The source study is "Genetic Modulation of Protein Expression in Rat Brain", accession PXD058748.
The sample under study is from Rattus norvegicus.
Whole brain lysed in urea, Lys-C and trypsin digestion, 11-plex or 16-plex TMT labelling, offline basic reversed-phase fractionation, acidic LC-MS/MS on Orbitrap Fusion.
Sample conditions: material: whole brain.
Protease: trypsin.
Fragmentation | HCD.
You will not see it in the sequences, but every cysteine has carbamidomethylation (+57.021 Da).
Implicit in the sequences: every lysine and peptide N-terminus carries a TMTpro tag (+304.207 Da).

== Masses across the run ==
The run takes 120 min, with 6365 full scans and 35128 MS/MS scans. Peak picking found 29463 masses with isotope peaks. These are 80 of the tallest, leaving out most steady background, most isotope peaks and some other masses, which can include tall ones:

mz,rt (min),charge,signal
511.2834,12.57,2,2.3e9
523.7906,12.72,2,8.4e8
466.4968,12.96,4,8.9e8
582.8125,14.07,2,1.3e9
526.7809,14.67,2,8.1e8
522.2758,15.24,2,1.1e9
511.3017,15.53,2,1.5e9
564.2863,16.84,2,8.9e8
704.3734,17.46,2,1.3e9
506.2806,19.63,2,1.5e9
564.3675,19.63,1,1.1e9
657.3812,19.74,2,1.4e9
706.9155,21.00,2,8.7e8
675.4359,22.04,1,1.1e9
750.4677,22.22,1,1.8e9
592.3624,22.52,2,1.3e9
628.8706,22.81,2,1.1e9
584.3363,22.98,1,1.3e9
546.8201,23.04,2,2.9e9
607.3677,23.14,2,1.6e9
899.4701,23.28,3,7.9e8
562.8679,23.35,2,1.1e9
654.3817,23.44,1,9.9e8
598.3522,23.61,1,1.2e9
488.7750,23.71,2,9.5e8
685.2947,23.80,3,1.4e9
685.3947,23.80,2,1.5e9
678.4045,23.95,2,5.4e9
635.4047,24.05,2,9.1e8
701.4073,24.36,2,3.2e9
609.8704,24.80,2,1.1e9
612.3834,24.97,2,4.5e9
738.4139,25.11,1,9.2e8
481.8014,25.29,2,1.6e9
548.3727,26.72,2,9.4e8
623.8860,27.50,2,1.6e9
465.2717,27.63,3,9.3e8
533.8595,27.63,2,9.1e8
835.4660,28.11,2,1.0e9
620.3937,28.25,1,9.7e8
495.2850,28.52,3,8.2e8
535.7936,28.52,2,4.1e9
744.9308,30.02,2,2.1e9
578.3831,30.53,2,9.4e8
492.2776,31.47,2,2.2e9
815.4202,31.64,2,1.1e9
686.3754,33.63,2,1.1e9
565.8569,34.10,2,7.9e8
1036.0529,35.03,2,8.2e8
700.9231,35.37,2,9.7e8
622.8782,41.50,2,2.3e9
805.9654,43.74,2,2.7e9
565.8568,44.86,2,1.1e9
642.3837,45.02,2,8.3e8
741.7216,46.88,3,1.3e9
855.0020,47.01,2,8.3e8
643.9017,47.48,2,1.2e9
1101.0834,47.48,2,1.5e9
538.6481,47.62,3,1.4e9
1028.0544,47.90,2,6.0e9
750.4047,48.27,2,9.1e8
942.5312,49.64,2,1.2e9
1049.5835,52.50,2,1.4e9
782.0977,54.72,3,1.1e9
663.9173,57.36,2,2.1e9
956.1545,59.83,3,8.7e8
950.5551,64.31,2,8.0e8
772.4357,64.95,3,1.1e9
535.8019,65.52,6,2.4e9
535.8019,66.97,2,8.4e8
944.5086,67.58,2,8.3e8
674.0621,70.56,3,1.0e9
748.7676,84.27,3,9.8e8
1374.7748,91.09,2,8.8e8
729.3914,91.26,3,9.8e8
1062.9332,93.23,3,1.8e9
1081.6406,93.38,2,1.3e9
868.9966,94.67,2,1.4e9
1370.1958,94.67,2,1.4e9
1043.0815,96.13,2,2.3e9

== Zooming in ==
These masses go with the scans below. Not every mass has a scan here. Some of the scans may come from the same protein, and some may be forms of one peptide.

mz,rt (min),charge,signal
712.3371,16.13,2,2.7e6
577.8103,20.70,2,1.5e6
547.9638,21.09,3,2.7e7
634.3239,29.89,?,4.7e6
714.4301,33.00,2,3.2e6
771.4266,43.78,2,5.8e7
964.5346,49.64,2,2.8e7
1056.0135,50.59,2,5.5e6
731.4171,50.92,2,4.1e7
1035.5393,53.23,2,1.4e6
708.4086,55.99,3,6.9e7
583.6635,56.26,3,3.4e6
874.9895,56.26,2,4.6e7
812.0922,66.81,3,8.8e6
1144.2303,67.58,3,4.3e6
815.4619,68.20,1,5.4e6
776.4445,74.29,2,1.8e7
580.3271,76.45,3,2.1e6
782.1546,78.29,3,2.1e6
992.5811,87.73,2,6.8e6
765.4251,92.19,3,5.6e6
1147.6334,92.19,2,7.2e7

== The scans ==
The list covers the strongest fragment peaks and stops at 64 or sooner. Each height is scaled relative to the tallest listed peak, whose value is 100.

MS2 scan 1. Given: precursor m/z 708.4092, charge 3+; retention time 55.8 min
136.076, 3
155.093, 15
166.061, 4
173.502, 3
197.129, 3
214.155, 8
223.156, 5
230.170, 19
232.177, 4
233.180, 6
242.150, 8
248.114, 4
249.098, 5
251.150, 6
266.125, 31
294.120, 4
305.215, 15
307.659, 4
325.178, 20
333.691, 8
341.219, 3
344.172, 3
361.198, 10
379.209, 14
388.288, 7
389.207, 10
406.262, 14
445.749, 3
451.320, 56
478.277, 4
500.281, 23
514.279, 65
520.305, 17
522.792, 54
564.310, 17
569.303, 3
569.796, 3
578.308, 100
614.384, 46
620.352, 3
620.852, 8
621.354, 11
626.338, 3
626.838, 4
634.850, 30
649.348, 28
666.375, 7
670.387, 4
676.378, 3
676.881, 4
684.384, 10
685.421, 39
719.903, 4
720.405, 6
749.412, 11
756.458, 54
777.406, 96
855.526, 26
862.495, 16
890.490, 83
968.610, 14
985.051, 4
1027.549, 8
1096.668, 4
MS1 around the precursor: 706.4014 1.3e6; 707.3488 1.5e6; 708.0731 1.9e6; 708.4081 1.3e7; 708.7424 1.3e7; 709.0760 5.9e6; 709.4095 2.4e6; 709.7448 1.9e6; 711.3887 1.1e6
Candidate peptides:
1. TNEQIHQLVAAYK, probability 99%
Assigned peaks: 578.308 b7^2, 777.406 b4, 890.490 b5, 514.279 b6^2, 451.320 y1, 756.458 y4, 614.384 y2, 685.421 y3, 266.125 internal HQ, 634.850 b8^2, 649.348 b3, 855.526 y5, 520.305 b2, 862.495 a5, 305.215 tag ion, 968.610 y6, 379.209 internal QIH, 406.262 b1, 749.412 a4, 621.354 a3, 684.384 b9^2, 1027.549 b6, 242.150 internal QI, 214.155 internal QI-28, 251.150 internal IH, 720.405 b10^2 M+1, 223.156 internal IH-28, 478.277 internal HQLV, 719.903 b10^2, 1096.668 y7, 626.838 b8-17^2 M+1, 341.219 internal QLV, 569.303 b7-18^2, 626.338 b8-17^2, 569.796 b7-17^2, 136.076 Imm-Y

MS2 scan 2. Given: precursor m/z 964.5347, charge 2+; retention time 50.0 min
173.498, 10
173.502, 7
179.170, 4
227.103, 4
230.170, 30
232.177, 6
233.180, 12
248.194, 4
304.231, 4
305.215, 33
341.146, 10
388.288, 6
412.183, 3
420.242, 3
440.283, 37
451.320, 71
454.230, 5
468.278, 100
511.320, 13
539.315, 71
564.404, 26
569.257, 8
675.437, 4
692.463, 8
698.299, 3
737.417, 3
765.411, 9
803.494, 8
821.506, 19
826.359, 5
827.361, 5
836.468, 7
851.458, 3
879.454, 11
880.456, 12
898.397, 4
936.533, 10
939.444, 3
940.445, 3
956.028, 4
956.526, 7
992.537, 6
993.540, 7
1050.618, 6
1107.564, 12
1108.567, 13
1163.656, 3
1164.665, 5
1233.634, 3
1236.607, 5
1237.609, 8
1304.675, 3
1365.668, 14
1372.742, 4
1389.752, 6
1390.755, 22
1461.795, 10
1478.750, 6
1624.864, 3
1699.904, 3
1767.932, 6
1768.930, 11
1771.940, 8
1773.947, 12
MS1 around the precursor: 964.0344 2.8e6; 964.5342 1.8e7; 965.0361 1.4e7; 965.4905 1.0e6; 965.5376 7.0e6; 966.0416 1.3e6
Candidate peptides:
1. YAPENLDEQIK, probability 99%
Assigned peaks: 468.278 b1, 451.320 y1, 539.315 b2, 440.283 a1, 305.215 tag ion, 564.404 y2, 821.506 y4, 1108.567 b7 M+1, 511.320 a2, 880.456 b5 M+1, 1107.564 b7, 879.454 b5, 341.146 internal PEN, 936.533 y5, 765.411 b4, 692.463 y3, 569.257 internal PENLD, 803.494 y4-18, 956.526 precursor-17^2 M+1, 993.540 b6 M+1, 992.537 b6, 1389.752 y9, 454.230 internal PENL, 1236.607 b8, 227.103 internal PE, 675.437 y3-17, 956.028 precursor-17^2, 698.299 internal PENLDE, 737.417 a4, 851.458 a5, 412.183 internal APEN, 1163.656 y7

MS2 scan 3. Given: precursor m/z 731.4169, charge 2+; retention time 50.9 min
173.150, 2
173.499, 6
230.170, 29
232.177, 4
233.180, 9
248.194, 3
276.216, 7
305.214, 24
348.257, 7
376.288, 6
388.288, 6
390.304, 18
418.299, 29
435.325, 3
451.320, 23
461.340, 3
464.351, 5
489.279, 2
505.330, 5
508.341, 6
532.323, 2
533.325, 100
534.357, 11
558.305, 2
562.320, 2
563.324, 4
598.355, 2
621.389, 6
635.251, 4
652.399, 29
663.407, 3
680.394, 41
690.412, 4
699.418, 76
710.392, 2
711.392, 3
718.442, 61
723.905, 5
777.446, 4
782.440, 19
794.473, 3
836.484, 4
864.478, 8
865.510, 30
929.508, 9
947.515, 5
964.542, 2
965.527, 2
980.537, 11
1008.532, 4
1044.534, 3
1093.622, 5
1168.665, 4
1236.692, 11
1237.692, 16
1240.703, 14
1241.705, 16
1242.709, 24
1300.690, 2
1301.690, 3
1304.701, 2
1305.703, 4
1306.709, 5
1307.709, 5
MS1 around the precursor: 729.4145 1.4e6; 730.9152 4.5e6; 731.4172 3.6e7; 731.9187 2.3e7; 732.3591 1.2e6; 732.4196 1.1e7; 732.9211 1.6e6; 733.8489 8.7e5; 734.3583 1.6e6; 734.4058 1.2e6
Candidate peptides:
1. LDFPSM(ox)K, probability 99%
Assigned peaks: 533.325 b2, 699.418 precursor-64^2, 718.442 y4-64, 680.394 b3, 865.510 y5-64, 418.299 b1, 652.399 a3, 305.214 tag ion, 451.320 y1, 782.440 y4, 390.304 a1, 534.357 y2-64, 980.537 y6-64, 929.508 y5, 864.478 b5, 621.389 y3-64, 505.330 a2, 947.515 b6-64, 777.446 b4, 836.484 a5, 1044.534 y6, 598.355 y2

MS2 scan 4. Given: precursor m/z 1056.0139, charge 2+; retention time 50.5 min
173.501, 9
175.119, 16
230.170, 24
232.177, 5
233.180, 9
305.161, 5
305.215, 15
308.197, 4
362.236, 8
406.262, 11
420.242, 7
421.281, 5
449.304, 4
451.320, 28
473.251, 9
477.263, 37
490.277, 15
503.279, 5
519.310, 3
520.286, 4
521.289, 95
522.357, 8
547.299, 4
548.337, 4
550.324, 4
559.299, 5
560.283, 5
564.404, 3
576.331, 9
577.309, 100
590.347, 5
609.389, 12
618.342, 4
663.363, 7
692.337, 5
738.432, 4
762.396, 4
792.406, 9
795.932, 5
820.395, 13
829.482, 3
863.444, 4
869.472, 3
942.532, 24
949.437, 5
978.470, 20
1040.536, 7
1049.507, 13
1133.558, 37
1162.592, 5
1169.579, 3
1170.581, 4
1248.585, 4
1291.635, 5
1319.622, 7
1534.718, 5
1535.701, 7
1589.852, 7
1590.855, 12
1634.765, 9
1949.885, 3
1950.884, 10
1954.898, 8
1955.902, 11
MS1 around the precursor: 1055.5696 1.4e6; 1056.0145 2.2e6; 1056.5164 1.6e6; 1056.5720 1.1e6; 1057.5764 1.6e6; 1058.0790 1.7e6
Candidate peptides:
1. GDVSEADALEQDSPAFR, probability 99%
Assigned peaks: 577.309 y5, 477.263 b2, 1133.558 y10, 978.470 b7, 175.119 y1, 305.215 tag ion, 490.277 y4, 820.395 y7, 1049.507 b8, 1634.765 y15, 576.331 b3, 792.406 b5, 473.251 y4-17, 362.236 b1, 1319.622 y12, 663.363 b4, 1535.701 y14, 1534.718 b12, 692.337 y6, 305.161 y2-17, 559.299 y5-18, 1291.635 b10, 560.283 y5-17, 1162.592 b9, 949.437 y8, 1248.585 y11, 548.337 a3, 863.444 b6
Probable second peptide in the scan: TDPPIIEGNMESAK/2 at m/z 1055.57, with 451.320 y1, 521.289 b2, 522.357 y2, 609.389 y3, 618.342 b3, 738.432 y4, 869.472 y5, 1040.536 y7, 1169.579 y8, 1589.852 y12

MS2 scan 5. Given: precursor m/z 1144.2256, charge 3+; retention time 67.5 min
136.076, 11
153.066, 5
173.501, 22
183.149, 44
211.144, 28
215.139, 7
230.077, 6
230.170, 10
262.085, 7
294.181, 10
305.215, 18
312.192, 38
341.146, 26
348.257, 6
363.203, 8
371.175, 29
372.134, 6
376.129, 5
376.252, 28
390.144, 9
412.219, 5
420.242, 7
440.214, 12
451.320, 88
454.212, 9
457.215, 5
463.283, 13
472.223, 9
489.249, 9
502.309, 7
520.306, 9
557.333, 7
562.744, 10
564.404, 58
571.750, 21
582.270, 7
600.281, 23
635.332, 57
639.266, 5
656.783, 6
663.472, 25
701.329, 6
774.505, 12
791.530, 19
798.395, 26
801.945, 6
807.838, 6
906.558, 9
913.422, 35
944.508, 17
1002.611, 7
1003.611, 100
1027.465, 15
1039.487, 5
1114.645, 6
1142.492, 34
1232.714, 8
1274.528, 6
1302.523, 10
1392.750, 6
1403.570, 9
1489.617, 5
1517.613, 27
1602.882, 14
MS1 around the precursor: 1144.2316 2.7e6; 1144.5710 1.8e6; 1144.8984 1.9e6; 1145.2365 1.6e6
Candidate peptides:
1. ASGDYDNDCTNPITPLCTQPDQVIK, probability 99%
Assigned peaks: 1003.611 y6, 451.320 y1, 564.404 y2, 635.332 b4, 183.149 internal PI-28, 312.192 internal PIT, 913.422 b6, 1142.492 b8, 371.175 internal PLC, 376.252 b1, 211.144 internal PI, 1517.613 b11, 341.146 internal QPD, 798.395 b5, 663.472 y3, 600.281 internal PLCTQ, 791.530 y4, 305.215 tag ion, 1027.465 b7, 1602.882 y11, 463.283 b2, 440.214 internal PDQV, 774.505 y4-17, 136.076 Imm-Y, 1302.523 b9, 294.181 internal PIT-18, 472.223 internal TPLC, 390.144 internal CTQ, 906.558 y5, 1403.570 b10, 520.306 b3, 1232.714 y8, 557.333 y7-18^2, 262.085 internal CT, 502.309 y6^2, 215.139 internal IT, 230.077 internal DN, 1392.750 y9, 1274.528 a9, 801.945 y11^2, 372.134 internal CTQ-18, 348.257 a1, 1114.645 y7-17, 376.129 internal CTN, 1489.617 a11

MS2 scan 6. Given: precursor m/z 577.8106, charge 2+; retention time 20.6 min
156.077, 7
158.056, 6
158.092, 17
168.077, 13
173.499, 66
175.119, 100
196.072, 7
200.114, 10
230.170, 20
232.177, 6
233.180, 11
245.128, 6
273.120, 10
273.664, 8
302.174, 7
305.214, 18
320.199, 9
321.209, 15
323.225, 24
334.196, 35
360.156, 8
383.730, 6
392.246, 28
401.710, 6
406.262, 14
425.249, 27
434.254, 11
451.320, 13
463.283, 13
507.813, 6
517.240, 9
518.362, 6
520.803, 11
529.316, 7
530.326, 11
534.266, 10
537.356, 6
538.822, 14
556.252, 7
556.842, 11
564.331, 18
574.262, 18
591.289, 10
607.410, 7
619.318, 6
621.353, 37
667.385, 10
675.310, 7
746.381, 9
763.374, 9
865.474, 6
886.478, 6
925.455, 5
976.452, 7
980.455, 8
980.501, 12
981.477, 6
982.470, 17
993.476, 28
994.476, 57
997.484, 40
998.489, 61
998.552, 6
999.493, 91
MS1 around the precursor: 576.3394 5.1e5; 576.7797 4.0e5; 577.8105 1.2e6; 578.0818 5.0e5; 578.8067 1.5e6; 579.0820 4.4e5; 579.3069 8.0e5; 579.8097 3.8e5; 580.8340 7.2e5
Candidate peptides:
1. SATGPFDR, probability 99%
Assigned peaks: 175.119 y1, 621.353 b4, 392.246 b1, 305.214 tag ion, 564.331 b3, 574.262 y5-17, 158.092 y1-17, 463.283 b2, 980.501 b7, 534.266 y4, 273.120 y2-17, 591.289 y5, 517.240 y4-17, 763.374 y7, 360.156 internal PFD, 675.310 y6-17, 865.474 b6

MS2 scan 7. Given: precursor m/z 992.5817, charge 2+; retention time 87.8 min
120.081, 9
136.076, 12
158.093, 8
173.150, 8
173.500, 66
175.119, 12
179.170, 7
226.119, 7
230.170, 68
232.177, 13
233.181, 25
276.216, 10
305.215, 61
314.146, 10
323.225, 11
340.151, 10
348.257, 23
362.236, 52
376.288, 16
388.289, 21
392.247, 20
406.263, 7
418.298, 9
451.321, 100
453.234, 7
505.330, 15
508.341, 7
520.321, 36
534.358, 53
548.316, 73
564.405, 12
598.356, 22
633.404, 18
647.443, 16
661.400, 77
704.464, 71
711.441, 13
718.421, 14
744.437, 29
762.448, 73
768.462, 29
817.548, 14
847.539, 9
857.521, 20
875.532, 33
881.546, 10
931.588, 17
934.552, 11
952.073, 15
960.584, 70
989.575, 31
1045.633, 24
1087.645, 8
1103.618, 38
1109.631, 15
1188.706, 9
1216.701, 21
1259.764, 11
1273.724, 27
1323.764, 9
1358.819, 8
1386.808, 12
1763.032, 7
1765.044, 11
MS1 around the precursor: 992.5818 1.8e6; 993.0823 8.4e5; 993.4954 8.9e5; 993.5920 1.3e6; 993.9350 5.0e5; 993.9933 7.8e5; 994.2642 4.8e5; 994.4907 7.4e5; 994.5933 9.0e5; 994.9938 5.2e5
Candidate peptides:
1. GWLTINNIGIM(ox)K, probability 99%
Assigned peaks: 451.321 y1, 661.400 b3, 762.448 b4, 548.316 b2, 704.464 y4-64, 960.584 precursor-64^2, 305.215 tag ion, 534.358 y2-64, 362.236 b1, 1103.618 b7, 520.321 a2, 875.532 b5, 989.575 b6, 744.437 b4-18, 768.462 y4, 1273.724 b9, 1045.633 y7-64, 598.356 y2, 1216.701 b8, 857.521 b5-18, 633.404 a3, 931.588 y6-64, 647.443 y3-64, 1109.631 y7, 817.548 y5-64, 711.441 y3, 1386.808 b10, 1259.764 y9-64, 881.546 y5, 1323.764 y9, 1188.706 a8, 847.539 a5, 1358.819 a10

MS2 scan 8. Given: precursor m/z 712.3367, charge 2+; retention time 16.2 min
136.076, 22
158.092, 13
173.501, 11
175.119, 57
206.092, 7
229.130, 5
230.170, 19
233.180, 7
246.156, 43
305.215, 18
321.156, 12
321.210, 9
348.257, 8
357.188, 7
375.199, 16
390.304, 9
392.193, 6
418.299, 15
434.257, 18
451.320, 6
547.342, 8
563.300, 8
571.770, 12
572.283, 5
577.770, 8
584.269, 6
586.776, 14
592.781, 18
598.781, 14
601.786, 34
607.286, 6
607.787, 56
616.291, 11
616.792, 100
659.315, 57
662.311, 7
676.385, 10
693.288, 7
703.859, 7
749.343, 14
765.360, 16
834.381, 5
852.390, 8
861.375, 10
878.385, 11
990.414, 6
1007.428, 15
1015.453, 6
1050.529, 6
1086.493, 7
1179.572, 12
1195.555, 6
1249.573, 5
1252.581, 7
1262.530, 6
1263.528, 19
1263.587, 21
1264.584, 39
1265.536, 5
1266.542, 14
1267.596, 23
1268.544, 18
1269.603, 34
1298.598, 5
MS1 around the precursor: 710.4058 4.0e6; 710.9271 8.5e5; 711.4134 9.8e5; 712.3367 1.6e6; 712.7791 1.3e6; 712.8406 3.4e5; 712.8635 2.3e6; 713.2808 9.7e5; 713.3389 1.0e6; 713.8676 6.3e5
Candidate peptides:
1. EESDSYAYR, probability 99%
Assigned peaks: 175.119 y1, 659.315 y5, 136.076 Imm-Y, 305.215 tag ion, 434.257 b1, 765.360 b4, 158.092 y1-17, 321.156 y2-17, 861.375 y7, 563.300 b2, 852.390 b5, 1086.493 b7, 1015.453 b6, 392.193 y3-17, 990.414 y8, 834.381 b5-18, 572.283 y4
Probable second peptide in the scan: IEESGTEEAR/2 at m/z 712.86, with 246.156 y2, 375.199 y3, 547.342 b2, 662.311 y6, 676.385 b3, 749.343 y7, 878.385 y8, 1007.428 y9, 1050.529 b7, 1179.572 b8

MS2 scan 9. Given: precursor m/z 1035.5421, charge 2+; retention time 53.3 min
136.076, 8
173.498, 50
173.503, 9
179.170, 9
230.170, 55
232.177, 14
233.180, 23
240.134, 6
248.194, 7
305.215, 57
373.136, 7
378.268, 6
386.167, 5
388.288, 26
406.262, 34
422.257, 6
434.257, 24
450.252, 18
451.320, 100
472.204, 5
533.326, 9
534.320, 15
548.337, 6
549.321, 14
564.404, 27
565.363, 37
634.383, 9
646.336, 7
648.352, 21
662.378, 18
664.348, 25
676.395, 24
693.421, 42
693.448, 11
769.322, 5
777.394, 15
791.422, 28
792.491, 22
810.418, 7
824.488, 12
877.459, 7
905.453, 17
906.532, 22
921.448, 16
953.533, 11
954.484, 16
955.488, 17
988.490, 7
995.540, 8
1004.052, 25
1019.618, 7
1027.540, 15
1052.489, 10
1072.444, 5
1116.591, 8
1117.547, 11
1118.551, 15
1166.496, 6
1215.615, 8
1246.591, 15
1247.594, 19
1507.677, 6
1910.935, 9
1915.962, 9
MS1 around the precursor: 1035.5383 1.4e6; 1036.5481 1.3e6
Candidate peptides:
1. TQQEYYEMELK, probability 99%
Assigned peaks: 451.320 y1, 305.215 tag ion, 406.262 b1, 791.422 b4, 564.404 y2, 1247.594 b7 M+1, 662.378 b3, 955.488 b5 M+1, 954.484 b5, 534.320 b2, 1118.551 b6 M+1, 1246.591 b7, 824.488 y4, 953.533 y5, 693.448 y3, 1117.547 b6, 634.383 a3, 136.076 Imm-Y, 1116.591 y6, 378.268 a1, 386.167 internal QQE

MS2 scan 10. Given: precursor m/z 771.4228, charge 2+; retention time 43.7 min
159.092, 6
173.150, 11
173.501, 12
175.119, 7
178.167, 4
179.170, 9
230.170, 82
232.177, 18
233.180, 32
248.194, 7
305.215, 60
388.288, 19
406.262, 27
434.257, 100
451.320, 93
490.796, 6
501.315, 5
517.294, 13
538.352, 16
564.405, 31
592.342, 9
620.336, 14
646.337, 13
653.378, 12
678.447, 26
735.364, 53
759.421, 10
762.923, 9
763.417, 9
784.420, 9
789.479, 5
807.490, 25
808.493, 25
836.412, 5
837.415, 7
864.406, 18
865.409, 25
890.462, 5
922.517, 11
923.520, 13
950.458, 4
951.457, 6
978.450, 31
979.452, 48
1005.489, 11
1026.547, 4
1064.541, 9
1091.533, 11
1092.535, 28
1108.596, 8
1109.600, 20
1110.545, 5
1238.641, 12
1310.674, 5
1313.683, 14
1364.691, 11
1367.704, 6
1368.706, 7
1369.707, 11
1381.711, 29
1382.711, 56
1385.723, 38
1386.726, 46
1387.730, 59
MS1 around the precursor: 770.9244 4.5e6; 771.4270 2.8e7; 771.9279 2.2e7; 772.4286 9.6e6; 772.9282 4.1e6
Candidate peptides:
1. EWDENLK, probability 99%
Assigned peaks: 434.257 b1, 451.320 y1, 305.215 tag ion, 735.364 b3, 564.405 y2, 978.450 b5, 406.262 a1, 678.447 y3, 808.493 y4 M+1, 807.490 y4, 864.406 b4, 620.336 b2, 923.520 y5 M+1, 1091.533 b6, 922.517 y5, 592.342 a2, 1108.596 y6, 159.092 Imm-W, 789.479 y4-18, 836.412 a4, 950.458 a5

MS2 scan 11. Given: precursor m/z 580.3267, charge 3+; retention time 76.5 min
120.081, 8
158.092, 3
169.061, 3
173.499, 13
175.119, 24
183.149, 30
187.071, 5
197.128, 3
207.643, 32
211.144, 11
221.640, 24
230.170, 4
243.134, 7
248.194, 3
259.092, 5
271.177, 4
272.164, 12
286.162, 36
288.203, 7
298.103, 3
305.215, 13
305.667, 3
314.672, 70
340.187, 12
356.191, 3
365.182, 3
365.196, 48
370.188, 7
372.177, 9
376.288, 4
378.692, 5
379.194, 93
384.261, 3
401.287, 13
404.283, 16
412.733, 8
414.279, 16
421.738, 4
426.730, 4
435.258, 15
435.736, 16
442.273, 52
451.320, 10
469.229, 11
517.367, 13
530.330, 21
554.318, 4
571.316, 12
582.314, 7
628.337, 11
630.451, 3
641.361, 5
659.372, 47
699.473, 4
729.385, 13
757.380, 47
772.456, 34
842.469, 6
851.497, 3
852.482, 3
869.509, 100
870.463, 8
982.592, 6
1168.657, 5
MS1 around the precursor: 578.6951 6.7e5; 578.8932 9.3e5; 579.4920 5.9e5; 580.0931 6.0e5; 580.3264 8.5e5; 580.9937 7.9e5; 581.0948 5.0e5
Candidate peptides:
1. HEGELPLEELLR, probability 99%
Assigned peaks: 869.509 y7, 379.194 b4^2, 314.672 b3^2, 442.273 b1, 757.380 b4, 659.372 y5, 286.162 b2^2, 772.456 y6, 183.149 internal LP-28, 221.640 b1^2, 175.119 y1, 530.330 y4, 414.279 a1, 435.736 b5^2, 435.258 y7^2, 401.287 y3, 729.385 a4, 305.215 tag ion, 571.316 b2, 340.187 internal ELP, 469.229 internal PLEE, 628.337 b3, 211.144 internal LP, 372.177 internal LEE, 870.463 b5, 243.134 internal EL, 582.314 internal PLEEL, 370.188 b4-18^2, 288.203 y2, 982.592 y8, 842.469 a5, 641.361 y5-18, 187.071 internal EG, 259.092 internal EE, 1168.657 y10, 271.177 y2-17, 426.730 b5-18^2, 169.061 internal EG-18, 384.261 y3-17, 852.482 y7-17, 305.667 b3-18^2, 158.092 y1-17, 851.497 y7-18

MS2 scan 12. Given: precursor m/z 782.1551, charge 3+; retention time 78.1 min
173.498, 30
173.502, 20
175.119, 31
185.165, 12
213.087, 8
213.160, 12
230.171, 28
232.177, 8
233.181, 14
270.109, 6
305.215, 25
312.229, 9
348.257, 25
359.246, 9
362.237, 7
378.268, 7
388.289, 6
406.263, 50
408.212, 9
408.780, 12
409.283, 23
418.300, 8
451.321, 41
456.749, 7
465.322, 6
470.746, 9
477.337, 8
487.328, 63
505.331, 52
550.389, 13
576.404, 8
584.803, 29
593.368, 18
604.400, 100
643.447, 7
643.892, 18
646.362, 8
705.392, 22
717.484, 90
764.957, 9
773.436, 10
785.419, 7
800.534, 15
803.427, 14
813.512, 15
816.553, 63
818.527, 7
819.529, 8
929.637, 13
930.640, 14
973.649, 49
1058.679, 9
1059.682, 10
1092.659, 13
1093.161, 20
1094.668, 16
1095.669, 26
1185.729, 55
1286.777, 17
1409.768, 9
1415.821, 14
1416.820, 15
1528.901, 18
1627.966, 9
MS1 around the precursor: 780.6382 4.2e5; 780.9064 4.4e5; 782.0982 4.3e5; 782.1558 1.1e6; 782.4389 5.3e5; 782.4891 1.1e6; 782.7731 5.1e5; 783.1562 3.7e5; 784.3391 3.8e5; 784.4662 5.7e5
Candidate peptides:
1. TVVIVIETPDGVPIKR, probability 99%
Assigned peaks: 604.400 b3, 717.484 b4, 487.328 y6^2, 816.553 b5, 1185.729 y8, 505.331 b2, 406.263 b1, 973.649 y6, 175.119 y1, 305.215 tag ion, 409.283 y4^2, 643.892 y9^2, 593.368 y8^2, 1528.901 y11, 1286.777 y9, 800.534 y4-17, 1416.820 y10 M+1, 1415.821 y10, 930.640 b6 M+1, 929.637 b6, 213.160 internal VI, 185.165 internal VI-28, 1059.682 b7 M+1, 312.229 internal VVI, 1058.679 b7, 764.957 y11^2, 1627.966 y12, 477.337 a2, 213.087 internal PD, 576.404 a3, 378.268 a1, 643.447 internal PIK, 270.109 internal PDG

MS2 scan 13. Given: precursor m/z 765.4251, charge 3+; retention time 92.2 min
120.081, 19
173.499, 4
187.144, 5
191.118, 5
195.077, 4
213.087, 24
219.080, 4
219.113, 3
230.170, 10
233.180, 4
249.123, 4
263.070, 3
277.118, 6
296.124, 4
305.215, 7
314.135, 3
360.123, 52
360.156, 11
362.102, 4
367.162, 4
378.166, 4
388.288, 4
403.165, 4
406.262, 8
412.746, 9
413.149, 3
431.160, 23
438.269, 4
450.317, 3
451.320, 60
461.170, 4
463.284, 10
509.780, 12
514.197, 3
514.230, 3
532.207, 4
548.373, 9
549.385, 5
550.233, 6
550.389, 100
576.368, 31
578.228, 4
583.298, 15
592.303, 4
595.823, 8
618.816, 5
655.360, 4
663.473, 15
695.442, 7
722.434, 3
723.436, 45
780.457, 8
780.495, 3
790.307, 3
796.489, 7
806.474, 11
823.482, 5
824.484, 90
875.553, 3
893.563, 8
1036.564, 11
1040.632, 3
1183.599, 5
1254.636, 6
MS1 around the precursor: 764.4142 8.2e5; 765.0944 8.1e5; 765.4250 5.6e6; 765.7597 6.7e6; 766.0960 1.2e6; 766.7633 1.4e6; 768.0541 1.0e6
Candidate peptides:
1. TGLFTPDM(ox)AFETIVK, probability 99%
Assigned peaks: 550.389 y2, 824.484 b5, 451.320 y1, 360.123 internal PDM(ox), 723.436 b4, 576.368 b3, 213.087 internal PD, 431.160 internal PDM(ox)A, 120.081 Imm-F, 663.473 y3, 360.156 internal FET-18, 806.474 b5-18, 1036.564 b7, 463.284 b2, 548.373 a3, 406.262 b1, 893.563 y5, 305.215 tag ion, 695.442 a4, 796.489 a5, 277.118 internal FE, 1254.636 b9, 191.118 internal AF-28, 1183.599 b8, 578.228 internal PDM(ox)AF, 249.123 internal FT, 378.166 internal FET, 219.080 internal M(ox)A, 461.170 internal TPDM(ox), 296.124 internal TPD-18, 263.070 internal DM(ox), 875.553 y5-18, 219.113 internal AF, 1040.632 y6, 314.135 internal TPD

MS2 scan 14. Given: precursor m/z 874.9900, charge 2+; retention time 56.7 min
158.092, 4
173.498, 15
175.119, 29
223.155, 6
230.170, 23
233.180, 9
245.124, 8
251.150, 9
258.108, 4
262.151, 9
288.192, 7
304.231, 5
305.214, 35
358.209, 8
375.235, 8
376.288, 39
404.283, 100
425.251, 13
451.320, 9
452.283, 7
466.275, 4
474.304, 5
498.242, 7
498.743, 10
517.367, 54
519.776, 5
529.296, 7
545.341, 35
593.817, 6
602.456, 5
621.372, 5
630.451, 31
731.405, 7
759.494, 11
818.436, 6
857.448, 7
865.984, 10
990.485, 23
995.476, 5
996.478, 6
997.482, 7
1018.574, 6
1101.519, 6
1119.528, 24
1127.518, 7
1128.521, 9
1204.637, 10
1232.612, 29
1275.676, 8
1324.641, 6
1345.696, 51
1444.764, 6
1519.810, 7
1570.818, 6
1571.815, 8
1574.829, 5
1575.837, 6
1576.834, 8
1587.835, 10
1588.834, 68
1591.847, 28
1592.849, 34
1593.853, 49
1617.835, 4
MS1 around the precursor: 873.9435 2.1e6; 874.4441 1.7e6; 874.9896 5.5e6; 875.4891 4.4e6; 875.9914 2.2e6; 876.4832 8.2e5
Candidate peptides:
1. VLIEDGSGEAVLSR, probability 99%
Assigned peaks: 404.283 b1, 517.367 b2, 1345.696 y13, 376.288 a1, 545.341 y5, 305.214 tag ion, 630.451 b3, 175.119 y1, 1232.612 y12, 1119.528 y11, 990.485 y10, 759.494 b4, 865.984 precursor-18^2, 1204.637 b9, 262.151 y2, 245.124 y2-17, 375.235 y3, 358.209 y3-17, 1275.676 b10, 731.405 y7, 857.448 y9-18, 818.436 y8, 1018.574 b7, 1101.519 y11-18, 474.304 y4, 602.456 a3, 158.092 y1-17, 258.108 internal GEA

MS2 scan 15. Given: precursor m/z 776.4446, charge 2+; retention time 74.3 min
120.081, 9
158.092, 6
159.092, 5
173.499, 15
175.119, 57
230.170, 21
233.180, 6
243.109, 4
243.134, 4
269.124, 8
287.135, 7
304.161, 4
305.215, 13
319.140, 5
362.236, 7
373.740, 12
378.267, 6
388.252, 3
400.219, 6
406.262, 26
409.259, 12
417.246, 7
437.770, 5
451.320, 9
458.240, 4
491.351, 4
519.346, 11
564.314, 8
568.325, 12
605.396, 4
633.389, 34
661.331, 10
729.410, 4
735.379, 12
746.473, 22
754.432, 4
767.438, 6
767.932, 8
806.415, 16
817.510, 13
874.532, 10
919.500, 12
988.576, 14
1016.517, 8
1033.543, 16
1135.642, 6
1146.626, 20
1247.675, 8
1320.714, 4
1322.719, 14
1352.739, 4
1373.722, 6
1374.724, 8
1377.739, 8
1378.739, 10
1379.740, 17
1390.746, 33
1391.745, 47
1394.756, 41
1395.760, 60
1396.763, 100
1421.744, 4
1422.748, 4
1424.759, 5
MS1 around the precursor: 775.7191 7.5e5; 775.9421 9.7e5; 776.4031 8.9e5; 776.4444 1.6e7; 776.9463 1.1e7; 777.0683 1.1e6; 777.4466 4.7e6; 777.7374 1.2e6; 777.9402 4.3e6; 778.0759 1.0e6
Candidate peptides:
1. TLNLAGNFLER, probability 99%
Assigned peaks: 175.119 y1, 633.389 b3, 406.262 b1, 746.473 b4, 1146.626 y10, 806.415 y7, 1033.543 y9, 988.576 b7, 817.510 b5, 305.215 tag ion, 735.379 y6, 919.500 y8, 519.346 b2, 661.331 y5-17, 874.532 b6, 120.081 Imm-F, 1016.517 y9-17, 564.314 y4, 767.932 precursor-17^2, 417.246 y3, 287.135 y2-17, 1135.642 b8, 158.092 y1-17, 378.267 a1, 400.219 y3-17, 767.438 precursor-18^2, 319.140 internal GNF, 491.351 a2, 243.109 internal AGN, 304.161 y2, 605.396 a3, 243.134 internal LE

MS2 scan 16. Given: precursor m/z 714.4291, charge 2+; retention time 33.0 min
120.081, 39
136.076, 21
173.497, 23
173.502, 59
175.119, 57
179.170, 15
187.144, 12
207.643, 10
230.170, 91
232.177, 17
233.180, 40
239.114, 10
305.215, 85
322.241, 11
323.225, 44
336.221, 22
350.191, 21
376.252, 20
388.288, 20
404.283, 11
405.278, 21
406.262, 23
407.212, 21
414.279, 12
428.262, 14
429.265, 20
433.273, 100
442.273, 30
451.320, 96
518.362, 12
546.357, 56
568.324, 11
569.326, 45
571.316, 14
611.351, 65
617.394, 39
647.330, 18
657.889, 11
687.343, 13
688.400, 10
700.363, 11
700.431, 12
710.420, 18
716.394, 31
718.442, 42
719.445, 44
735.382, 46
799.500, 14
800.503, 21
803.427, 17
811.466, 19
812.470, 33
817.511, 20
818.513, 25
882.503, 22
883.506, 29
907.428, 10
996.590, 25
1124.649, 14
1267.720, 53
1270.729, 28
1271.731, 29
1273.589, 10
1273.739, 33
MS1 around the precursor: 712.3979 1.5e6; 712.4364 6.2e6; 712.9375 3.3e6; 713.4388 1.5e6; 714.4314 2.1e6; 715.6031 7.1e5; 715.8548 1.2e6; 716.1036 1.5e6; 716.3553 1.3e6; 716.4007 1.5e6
Candidate peptides:
1. QLATVCK, probability 99%
Assigned peaks: 433.273 b1, 451.320 y1, 305.215 tag ion, 611.351 y2, 546.357 b2, 718.442 b4, 617.394 b3, 882.503 y5, 405.278 a1, 817.511 b5, 811.466 y4, 710.420 y3, 799.500 b5-18, 518.362 a2, 700.431 b4-18

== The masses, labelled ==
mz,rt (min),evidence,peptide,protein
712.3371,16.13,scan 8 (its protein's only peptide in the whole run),EESDSYAYR,Cd55 (rests on one peptide)
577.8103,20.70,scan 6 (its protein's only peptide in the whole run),SATGPFDR,Tmod3 (rests on one peptide)
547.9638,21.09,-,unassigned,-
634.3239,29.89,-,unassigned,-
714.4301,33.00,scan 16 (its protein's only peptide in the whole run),QLATVCK,Coro7 (rests on one peptide)
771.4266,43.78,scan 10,EWDENLK,Crbn
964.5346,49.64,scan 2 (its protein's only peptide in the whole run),YAPENLDEQIK,Acad9 (rests on one peptide)
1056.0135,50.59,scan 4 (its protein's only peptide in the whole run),GDVSEADALEQDSPAFR,Cdc123 (rests on one peptide)
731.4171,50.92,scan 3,LDFPSM(ox)K,Glo1
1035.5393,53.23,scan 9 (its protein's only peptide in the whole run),TQQEYYEMELK,Fam184a (rests on one peptide)
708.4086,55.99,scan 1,TNEQIHQLVAAYK,Anxa6
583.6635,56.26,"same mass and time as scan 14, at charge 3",VLIEDGSGEAVLSR,C3
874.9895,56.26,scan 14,VLIEDGSGEAVLSR,C3
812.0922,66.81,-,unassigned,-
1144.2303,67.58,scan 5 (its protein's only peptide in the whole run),ASGDYDNDCTNPITPLCTQPDQVIK,Wdr48 (rests on one peptide)
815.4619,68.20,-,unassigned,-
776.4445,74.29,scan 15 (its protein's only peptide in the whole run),TLNLAGNFLER,Nisch (rests on one peptide)
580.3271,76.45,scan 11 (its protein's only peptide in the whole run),HEGELPLEELLR,Srcap (rests on one peptide)
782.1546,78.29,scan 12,TVVIVIETPDGVPIKR,C3
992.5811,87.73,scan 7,GWLTINNIGIM(ox)K,Dnm1
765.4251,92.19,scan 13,TGLFTPDM(ox)AFETIVK,a variant or close relative of Dnm1
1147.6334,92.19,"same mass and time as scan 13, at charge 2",TGLFTPDM(ox)AFETIVK,a variant or close relative of Dnm1

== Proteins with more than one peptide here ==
- Scans 7 and 13: 2 peptides of Dynamin-1 (Dnm1, P21575) or of its close relatives.
- Scans 12 and 14: 2 peptides of Complement C3 (C3, P01026). These scans cover residues 162-177 and 291-304 of its 1663 residues.